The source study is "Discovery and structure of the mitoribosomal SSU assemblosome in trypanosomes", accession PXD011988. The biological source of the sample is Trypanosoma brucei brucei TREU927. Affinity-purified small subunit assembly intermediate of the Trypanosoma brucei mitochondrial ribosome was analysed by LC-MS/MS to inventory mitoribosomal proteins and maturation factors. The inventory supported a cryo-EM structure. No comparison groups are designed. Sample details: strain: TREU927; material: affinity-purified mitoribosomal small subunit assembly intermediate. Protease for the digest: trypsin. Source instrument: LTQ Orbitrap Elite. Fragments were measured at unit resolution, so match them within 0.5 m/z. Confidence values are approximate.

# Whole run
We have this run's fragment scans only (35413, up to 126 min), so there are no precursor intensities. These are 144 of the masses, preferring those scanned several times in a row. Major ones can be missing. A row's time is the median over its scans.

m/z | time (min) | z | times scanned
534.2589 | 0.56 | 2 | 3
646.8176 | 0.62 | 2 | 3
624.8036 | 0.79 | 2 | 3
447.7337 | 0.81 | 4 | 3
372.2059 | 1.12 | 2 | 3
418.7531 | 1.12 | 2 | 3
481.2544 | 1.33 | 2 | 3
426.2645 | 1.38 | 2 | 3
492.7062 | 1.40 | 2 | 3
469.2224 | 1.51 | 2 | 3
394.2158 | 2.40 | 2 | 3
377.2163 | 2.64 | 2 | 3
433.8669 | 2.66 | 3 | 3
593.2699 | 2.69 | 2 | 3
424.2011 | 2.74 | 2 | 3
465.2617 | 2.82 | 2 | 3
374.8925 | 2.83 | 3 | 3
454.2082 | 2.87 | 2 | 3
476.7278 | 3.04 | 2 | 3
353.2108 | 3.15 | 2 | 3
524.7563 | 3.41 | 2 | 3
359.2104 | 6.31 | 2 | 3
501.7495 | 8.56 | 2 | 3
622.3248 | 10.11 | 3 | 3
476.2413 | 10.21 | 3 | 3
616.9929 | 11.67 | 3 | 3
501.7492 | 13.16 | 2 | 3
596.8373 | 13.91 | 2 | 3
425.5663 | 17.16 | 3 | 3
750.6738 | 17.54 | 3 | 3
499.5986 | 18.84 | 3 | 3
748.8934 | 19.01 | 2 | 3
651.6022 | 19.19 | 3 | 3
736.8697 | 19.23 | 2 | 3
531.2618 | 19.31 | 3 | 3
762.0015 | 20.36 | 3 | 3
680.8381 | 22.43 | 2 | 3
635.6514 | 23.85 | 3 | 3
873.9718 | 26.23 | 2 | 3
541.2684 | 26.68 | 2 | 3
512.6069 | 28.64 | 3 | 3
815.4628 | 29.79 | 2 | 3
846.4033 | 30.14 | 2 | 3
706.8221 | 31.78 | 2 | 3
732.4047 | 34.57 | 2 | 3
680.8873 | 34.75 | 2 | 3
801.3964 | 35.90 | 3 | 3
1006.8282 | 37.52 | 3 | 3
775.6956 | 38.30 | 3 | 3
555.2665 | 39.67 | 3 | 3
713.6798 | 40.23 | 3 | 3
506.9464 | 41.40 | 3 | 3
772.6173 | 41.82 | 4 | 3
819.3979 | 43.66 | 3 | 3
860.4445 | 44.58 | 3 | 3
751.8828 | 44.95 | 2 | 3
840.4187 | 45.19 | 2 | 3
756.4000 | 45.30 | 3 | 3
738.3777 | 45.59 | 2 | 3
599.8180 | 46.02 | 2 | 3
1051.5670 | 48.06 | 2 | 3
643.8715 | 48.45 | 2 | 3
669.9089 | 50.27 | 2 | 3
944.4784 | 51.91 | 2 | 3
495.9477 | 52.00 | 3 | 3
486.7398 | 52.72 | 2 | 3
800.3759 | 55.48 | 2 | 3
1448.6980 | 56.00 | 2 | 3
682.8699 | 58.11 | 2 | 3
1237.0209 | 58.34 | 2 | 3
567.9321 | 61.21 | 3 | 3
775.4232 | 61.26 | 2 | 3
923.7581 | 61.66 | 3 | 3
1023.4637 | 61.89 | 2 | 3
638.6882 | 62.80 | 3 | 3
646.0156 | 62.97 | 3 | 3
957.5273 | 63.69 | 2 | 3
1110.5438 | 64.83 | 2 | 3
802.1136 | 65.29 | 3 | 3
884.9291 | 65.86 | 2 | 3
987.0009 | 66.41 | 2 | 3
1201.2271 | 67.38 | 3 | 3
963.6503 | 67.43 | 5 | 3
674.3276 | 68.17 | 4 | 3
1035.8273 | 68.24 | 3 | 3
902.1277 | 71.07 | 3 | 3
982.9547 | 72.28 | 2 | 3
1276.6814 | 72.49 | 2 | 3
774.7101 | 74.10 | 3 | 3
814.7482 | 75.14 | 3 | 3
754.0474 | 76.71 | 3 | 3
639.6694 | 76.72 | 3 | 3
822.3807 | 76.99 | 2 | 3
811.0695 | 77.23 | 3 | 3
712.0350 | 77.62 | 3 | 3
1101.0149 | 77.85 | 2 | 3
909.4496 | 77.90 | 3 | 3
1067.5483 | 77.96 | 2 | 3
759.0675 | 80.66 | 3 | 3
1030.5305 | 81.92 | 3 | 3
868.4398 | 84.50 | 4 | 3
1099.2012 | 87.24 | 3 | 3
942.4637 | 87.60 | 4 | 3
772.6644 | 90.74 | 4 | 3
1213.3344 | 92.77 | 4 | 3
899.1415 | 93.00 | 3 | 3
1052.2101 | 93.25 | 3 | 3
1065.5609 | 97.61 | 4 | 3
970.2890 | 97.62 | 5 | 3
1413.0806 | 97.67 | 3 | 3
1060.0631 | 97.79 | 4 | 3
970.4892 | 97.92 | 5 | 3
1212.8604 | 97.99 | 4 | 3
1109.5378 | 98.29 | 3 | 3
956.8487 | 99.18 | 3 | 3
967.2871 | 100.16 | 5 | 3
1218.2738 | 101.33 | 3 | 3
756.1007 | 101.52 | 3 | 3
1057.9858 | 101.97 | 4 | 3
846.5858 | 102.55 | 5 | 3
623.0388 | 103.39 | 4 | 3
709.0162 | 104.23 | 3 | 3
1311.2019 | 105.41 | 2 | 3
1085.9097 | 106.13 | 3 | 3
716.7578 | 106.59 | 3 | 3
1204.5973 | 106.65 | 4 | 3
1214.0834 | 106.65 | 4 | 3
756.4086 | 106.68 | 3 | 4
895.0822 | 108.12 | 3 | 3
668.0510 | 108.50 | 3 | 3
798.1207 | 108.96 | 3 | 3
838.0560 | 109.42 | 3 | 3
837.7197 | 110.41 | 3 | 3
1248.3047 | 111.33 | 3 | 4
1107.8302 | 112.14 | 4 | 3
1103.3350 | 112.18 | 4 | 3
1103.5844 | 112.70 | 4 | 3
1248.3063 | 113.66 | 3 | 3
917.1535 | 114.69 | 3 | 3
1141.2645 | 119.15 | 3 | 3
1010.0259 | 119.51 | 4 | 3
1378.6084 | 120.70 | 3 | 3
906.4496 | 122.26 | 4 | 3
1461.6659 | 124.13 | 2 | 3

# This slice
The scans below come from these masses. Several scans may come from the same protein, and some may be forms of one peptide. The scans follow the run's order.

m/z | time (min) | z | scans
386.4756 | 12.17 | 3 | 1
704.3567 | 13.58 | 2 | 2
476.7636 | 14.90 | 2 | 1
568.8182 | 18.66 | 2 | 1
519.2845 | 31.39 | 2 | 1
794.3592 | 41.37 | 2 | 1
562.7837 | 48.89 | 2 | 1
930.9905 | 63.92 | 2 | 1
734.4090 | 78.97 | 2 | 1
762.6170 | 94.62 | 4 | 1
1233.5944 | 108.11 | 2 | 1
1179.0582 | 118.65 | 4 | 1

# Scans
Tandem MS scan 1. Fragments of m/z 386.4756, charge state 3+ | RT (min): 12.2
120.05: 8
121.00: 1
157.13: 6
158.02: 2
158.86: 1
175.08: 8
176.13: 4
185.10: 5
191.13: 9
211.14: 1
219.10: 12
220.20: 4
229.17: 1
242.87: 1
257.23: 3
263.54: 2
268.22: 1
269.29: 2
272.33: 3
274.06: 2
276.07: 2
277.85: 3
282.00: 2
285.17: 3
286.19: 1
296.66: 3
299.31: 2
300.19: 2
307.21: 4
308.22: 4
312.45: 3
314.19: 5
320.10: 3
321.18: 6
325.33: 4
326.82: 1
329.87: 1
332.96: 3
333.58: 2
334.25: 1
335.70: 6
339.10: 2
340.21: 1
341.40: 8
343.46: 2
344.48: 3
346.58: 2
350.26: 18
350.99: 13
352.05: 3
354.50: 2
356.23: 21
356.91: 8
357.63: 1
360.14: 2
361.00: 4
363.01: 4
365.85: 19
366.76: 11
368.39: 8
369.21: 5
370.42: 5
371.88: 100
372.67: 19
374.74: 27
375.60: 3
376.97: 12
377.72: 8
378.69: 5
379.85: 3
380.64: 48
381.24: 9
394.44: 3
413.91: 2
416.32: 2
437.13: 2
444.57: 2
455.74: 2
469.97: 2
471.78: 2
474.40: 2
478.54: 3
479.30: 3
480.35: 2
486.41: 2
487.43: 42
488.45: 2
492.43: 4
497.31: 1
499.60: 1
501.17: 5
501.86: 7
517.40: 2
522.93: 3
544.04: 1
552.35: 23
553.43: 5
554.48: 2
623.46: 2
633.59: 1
Peaks accounted for: nothing assigned
Best hit: none found

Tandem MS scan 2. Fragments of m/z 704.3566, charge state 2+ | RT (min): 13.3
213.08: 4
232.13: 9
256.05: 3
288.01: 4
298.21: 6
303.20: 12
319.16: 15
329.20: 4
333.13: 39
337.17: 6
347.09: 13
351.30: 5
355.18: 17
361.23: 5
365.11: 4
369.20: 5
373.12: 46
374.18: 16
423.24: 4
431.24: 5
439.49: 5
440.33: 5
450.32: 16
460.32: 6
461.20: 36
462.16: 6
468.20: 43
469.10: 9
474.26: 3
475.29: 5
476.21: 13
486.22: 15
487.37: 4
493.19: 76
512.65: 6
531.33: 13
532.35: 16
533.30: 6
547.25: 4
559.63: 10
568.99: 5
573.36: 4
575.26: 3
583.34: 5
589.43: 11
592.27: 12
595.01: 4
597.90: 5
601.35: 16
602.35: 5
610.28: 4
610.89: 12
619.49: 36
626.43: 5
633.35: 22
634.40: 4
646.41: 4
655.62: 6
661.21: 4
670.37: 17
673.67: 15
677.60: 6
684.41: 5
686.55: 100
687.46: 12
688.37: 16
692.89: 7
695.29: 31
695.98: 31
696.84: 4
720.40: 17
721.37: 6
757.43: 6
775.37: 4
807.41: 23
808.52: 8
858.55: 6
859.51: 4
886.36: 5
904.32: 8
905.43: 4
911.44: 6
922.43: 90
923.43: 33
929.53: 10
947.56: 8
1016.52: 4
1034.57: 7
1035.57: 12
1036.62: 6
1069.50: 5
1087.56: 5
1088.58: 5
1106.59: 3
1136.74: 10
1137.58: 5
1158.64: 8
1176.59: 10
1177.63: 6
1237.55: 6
Peaks accounted for: nothing assigned
Best hit: unknown

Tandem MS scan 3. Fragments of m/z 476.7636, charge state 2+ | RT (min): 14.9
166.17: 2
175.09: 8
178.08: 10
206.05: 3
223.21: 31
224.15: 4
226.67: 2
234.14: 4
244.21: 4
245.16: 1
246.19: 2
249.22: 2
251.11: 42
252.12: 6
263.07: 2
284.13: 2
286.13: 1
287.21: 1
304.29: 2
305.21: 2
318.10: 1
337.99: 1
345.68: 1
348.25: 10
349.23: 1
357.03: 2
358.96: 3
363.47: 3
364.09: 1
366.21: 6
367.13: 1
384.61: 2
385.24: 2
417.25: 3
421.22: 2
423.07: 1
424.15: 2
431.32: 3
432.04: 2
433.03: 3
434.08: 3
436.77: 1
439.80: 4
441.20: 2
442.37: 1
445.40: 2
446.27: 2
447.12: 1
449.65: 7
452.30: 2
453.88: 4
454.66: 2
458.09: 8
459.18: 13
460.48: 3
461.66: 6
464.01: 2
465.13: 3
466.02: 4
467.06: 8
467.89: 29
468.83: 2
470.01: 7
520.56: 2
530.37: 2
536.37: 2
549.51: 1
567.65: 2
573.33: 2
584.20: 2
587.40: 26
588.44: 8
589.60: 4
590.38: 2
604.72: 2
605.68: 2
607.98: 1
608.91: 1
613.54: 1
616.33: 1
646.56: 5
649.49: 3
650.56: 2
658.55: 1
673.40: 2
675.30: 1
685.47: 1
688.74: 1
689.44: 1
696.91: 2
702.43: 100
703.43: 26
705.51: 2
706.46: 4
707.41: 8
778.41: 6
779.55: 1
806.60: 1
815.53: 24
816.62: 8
Peaks accounted for:
y1 175.09
a2 223.21
b2 251.11
b3-H2O 348.25
b3 366.21
b3 M+1 367.13
y3 417.25
precursor-H2O++ 467.89
y4 530.37
b5 536.37
y5 587.40
y5 M+1 588.44
b6 649.49
y6 702.43
y6 M+1 703.43
b7 778.41
b7 M+1 779.55
y7 815.53
y7 M+1 816.62
Best hit: HLDGLLER
Confidence: very high
Close rivals: none found

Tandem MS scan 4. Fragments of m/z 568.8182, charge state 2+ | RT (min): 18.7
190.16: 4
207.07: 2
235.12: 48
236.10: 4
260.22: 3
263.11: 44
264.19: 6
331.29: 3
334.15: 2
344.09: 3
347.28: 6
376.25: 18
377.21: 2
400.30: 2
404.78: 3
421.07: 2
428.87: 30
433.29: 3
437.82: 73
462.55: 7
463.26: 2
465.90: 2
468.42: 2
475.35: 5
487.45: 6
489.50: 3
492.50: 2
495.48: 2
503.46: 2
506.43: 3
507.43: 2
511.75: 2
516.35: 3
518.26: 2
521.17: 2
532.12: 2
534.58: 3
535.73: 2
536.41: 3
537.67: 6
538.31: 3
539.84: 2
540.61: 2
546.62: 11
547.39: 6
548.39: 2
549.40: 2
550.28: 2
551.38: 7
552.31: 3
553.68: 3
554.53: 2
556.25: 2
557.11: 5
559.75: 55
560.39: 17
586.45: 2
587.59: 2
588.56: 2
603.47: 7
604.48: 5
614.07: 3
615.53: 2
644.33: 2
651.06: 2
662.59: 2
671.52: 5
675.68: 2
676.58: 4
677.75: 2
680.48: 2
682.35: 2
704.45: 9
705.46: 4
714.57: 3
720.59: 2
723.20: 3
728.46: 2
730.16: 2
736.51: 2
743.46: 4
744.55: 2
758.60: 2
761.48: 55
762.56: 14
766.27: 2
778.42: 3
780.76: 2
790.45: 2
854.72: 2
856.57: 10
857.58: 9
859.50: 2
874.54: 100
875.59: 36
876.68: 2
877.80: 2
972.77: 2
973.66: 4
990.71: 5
Peaks accounted for:
a2 235.12
y2 260.22
b2 263.11
y3 347.28
b3 376.25
b3 M+1 377.21
y8-H2O++ 428.87
b4 433.29
y8++ 437.82
y4 475.35
b5-H2O 516.35
precursor-H2O++ 559.75
y5 603.47
y6 704.45
y6 M+1 705.46
y7-H2O 743.46
y7-H2O M+1 744.55
y7 761.48
y7 M+1 762.56
b7 790.45
y8-H2O 856.57
b8-H2O 859.50
y8 874.54
y8 M+1 875.59
b9 990.71
Best hit: YVLGTQQSLK
Confidence: very high
Close rivals: none found

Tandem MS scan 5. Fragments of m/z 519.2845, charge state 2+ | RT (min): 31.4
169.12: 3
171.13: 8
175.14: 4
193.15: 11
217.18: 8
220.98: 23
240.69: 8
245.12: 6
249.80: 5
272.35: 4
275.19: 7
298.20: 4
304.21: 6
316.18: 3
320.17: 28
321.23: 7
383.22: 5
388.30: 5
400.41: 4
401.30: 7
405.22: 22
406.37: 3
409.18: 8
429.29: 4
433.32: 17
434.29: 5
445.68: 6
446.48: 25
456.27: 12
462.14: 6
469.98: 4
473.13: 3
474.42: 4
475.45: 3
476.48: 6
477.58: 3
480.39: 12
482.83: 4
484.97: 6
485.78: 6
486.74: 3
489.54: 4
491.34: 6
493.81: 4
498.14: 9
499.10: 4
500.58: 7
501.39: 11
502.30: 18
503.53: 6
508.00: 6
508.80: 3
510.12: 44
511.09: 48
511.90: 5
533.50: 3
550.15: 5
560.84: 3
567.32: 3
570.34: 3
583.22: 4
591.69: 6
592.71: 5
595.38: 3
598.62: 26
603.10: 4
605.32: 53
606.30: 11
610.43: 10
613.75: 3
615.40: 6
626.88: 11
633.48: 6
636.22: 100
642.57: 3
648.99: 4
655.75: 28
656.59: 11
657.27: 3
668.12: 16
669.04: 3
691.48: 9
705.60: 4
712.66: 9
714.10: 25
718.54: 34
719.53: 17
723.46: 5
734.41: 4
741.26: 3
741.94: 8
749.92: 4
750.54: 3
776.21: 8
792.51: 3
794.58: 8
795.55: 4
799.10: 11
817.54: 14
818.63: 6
Peaks accounted for:
y1 175.14
a2 193.15
b2 220.98
y2 304.21
b3 320.17
y3 405.22
y3 M+1 406.37
y7++ 409.18
b4 433.32
b4 M+1 434.29
b5-H2O 502.30
precursor-H2O++ 510.12
y5 605.32
y5 M+1 606.30
b6-H2O 615.40
y6 718.54
y6 M+1 719.53
b7 734.41
y7 817.54
y7 M+1 818.63
Best hit: GYVLSLTER
Confidence: very high
Close rivals: none found

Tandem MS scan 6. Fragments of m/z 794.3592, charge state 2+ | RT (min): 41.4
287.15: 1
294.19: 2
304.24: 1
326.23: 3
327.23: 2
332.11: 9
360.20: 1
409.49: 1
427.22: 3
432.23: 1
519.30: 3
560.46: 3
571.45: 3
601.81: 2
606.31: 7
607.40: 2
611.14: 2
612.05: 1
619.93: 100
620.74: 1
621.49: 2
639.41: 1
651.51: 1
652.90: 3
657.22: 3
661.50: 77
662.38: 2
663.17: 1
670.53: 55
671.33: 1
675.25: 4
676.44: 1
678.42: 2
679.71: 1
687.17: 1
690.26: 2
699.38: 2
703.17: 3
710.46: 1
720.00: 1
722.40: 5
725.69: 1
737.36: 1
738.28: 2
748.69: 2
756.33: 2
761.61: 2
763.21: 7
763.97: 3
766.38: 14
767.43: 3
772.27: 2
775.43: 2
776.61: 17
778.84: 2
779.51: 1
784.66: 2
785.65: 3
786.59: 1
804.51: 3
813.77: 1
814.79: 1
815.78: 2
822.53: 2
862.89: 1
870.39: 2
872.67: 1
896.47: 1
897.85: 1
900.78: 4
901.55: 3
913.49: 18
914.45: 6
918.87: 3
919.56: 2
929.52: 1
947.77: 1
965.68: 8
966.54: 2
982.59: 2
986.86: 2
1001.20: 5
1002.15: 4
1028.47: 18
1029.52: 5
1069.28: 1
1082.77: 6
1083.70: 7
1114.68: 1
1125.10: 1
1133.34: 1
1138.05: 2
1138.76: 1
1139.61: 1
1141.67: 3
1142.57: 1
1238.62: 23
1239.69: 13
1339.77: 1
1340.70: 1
Peaks accounted for:
b3-H2O 332.11
y4 519.30
b5 560.46
y9++ 571.45
y5 606.31
y5 M+1 607.40
y10++ 619.93
y11-H2O++ 661.50
y11++ 670.53
b6 675.25
b6 M+1 676.44
y6 766.38
y6 M+1 767.43
b7-H2O 804.51
y7 913.49
y7 M+1 914.45
y8 1028.47
y8 M+1 1029.52
y9 1141.67
y9 M+1 1142.57
y10 1238.62
y10 M+1 1239.69
Best hit: FTTPLDFC(+57.02)SSQER
Confidence: very high
Close rivals: none found

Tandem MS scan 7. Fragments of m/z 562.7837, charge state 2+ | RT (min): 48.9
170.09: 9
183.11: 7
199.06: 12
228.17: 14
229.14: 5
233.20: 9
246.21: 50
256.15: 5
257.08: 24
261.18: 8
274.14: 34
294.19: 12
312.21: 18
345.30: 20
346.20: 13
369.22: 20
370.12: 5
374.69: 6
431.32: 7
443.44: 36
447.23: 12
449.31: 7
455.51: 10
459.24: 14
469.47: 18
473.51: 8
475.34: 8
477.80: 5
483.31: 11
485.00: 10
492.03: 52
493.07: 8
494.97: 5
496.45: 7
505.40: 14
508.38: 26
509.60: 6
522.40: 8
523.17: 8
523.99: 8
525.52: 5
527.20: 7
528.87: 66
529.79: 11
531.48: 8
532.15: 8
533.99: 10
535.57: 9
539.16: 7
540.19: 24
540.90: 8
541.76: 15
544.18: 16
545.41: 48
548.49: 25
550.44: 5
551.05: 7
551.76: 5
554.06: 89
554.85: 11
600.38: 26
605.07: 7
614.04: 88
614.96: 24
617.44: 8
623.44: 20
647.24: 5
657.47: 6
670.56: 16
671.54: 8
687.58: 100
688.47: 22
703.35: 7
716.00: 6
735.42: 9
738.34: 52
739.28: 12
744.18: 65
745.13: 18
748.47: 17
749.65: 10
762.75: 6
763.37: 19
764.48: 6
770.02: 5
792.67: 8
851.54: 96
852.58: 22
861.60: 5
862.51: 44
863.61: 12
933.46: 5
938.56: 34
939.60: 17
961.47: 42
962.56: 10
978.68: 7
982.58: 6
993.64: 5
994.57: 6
Peaks accounted for:
y2-H2O 228.17
y2 or a2 246.21
b2-H2O 256.15
b2 274.14
y5++ 312.21
y3 345.30
b3-H2O 369.22
b3-H2O M+1 370.12
y4 508.38
precursor-H2O++ 554.06
b5 617.44
y5 623.44
y6 738.34
y6 M+1 739.28
y7 851.54
y7 M+1 852.58
y8 938.56
y8 M+1 939.60
Best hit: WSLDDYVVK
Confidence: very high
Close rivals: none found

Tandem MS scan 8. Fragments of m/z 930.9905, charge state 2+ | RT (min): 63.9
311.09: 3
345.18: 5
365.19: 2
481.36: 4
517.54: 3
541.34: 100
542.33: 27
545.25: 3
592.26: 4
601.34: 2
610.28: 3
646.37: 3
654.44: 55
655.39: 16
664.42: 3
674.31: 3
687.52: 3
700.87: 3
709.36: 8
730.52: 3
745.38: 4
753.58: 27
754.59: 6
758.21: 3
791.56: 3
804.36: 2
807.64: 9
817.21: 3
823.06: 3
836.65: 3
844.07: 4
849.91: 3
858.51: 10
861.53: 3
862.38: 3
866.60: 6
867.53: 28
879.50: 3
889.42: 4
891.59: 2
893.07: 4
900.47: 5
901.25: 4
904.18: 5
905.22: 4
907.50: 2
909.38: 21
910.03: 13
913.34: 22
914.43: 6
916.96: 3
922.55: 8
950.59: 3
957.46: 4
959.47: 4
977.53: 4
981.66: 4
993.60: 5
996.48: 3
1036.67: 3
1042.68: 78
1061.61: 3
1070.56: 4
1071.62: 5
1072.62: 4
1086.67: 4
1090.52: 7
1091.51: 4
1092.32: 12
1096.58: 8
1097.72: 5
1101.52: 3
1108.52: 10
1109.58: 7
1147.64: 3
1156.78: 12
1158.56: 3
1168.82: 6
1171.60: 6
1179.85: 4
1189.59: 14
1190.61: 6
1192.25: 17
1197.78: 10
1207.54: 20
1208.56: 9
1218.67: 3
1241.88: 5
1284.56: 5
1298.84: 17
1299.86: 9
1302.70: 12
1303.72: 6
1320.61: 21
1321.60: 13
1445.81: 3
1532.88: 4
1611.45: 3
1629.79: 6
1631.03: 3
Peaks accounted for:
b3-H2O 311.09
y3 345.18
y5 541.34
y5 M+1 542.33
b5-H2O 545.25
b6-H2O 646.37
y6 654.44
y6 M+1 655.39
b6 664.42
y7 753.58
y7 M+1 754.59
b8-H2O 862.38
y8 866.60
y9 981.66
b10-H2O 1090.52
y10 1096.58
y10 M+1 1097.72
b10 1108.52
b10 M+1 1109.58
b11-H2O 1189.59
y11 1197.78
b11 1207.54
b11 M+1 1208.56
y12 1298.84
y12 M+1 1299.86
b12-H2O 1302.70
b12 1320.61
b12 M+1 1321.60
y13 1445.81
y14 1532.88
b15 1629.79
Best hit: EAQSFTTDDIVLPVLGR
Confidence: very high
Close rivals: none found

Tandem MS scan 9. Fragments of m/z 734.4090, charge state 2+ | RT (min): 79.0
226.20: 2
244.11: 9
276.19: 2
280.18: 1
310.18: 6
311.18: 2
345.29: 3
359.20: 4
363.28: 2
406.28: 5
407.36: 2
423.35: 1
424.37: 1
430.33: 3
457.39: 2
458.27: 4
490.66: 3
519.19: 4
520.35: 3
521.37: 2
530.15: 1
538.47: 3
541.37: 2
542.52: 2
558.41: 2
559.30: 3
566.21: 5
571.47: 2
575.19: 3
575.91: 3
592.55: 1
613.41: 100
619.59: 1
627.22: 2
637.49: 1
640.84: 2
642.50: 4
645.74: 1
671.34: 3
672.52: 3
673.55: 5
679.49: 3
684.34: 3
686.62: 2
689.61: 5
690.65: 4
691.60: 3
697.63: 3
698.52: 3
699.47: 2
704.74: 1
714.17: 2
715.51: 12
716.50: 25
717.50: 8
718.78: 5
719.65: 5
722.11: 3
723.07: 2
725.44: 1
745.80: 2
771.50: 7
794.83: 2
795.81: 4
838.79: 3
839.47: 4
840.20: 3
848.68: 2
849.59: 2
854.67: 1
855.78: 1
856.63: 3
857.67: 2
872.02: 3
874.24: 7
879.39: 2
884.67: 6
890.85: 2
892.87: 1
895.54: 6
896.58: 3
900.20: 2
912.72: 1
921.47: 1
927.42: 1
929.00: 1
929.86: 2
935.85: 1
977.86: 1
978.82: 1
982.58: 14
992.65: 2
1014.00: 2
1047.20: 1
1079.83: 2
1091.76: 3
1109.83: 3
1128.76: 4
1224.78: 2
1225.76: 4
Peaks accounted for:
y2 244.11
y3 359.20
y4 458.27
y5 571.47
y11++ 613.41
y6 642.50
b6-H2O 679.49
b6 697.63
y7 771.50
y8 884.67
a9 982.58
b9-H2O 992.65
b10-H2O 1091.76
b10 1109.83
y10 1128.76
y11 1225.76
Best hit: ELPPFLEAIVDPK
Confidence: very high
Close rivals: none found

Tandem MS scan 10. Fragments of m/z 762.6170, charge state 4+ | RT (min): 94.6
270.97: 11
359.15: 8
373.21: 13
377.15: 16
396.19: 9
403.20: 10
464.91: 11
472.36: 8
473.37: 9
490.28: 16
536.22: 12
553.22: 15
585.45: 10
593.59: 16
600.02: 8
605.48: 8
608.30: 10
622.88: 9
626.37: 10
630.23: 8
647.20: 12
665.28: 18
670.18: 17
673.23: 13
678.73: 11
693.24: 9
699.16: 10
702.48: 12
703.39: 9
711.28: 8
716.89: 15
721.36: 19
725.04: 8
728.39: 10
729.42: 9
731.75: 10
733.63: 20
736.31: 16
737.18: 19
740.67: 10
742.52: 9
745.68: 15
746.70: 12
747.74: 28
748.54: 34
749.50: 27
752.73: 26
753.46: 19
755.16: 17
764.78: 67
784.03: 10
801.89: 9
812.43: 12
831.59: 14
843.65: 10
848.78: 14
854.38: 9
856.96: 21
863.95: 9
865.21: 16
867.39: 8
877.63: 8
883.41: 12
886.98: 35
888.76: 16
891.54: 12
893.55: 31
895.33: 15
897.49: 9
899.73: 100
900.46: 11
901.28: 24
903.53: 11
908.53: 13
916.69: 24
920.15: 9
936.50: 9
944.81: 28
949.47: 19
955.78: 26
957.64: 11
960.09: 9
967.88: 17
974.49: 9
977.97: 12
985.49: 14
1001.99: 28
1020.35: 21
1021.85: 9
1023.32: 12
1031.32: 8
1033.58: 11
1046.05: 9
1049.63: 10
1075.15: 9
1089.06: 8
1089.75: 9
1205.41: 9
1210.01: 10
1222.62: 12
Peaks accounted for: nothing assigned
Best hit: not identified

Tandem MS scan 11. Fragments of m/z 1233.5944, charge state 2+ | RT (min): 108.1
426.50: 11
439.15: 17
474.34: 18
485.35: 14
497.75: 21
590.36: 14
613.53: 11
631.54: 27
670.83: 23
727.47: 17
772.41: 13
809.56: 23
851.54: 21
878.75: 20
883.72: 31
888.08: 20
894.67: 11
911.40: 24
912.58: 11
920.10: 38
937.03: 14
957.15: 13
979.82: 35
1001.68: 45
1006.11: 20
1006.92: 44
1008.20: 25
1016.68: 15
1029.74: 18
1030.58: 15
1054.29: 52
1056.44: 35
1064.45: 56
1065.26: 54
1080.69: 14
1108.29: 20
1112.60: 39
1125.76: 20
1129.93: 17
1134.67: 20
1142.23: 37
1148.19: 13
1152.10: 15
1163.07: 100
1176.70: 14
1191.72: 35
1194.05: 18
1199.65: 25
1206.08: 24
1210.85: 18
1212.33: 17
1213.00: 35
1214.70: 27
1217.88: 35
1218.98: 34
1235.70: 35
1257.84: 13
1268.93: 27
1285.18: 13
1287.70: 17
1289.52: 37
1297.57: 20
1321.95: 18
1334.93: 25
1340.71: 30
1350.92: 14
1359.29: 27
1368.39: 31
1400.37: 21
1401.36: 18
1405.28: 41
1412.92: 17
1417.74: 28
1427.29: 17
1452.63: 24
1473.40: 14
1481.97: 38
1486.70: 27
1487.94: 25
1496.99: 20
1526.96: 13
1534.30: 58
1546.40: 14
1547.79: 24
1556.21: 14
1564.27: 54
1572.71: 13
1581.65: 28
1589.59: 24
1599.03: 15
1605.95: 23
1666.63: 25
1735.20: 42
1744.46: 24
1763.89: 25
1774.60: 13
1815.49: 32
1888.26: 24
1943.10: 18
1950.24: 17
Peaks accounted for: nothing assigned
Best hit: no peptide assigned

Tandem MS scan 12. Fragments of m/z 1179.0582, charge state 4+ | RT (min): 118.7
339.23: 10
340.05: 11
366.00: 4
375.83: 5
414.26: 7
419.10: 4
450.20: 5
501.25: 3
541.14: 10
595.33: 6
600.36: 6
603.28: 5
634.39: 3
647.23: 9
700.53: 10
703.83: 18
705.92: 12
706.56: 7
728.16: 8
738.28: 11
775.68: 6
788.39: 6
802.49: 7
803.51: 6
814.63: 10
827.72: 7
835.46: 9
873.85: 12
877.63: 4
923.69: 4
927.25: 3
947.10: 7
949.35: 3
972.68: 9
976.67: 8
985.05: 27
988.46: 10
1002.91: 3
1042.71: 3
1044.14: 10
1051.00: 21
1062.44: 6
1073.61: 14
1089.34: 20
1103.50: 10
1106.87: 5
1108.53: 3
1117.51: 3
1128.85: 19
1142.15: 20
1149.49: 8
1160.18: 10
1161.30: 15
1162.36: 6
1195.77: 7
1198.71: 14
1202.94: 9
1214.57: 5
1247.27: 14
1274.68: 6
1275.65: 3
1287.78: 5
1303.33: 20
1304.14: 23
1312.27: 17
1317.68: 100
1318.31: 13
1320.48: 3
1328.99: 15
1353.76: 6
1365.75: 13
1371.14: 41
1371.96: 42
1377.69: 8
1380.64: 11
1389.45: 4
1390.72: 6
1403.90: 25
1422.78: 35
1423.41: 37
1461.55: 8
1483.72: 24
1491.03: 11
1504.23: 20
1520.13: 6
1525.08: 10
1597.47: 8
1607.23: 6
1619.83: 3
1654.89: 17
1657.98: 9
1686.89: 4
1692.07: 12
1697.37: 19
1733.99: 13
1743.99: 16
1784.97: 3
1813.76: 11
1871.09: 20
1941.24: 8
Peaks accounted for: nothing assigned
Best hit: unassigned

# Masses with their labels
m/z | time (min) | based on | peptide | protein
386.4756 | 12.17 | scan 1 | unassigned | -
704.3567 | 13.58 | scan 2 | unassigned | -
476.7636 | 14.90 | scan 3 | HLDGLLER | TRUD domain-containing protein (Q38DA8)
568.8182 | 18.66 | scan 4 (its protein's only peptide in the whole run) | YVLGTQQSLK | RPL30 (rests on one peptide)
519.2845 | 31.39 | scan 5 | GYVLSLTER | TRUD domain-containing protein (Q38DA8)
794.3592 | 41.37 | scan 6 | FTTPLDFC(+57.02)SSQER | TRUD domain-containing protein (Q38DA8)
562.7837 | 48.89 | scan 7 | WSLDDYVVK | TRUD domain-containing protein (Q38DA8)
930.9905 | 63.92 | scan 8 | EAQSFTTDDIVLPVLGR | TRUD domain-containing protein (Q38DA8)
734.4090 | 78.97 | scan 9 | ELPPFLEAIVDPK | TRUD domain-containing protein (Q38DA8)
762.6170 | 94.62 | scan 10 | unassigned | -
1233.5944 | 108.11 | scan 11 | unassigned | -
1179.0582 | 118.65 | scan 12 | unassigned | -

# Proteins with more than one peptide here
- Scans 3, 5, 6, 7, 8 and 9: 6 peptides of TRUD domain-containing protein (Tb09.211.4000, Q38DA8). These scans cover residues 54-62, 117-129, 245-253, 260-272, 417-424 and 433-449 of its 606 residues.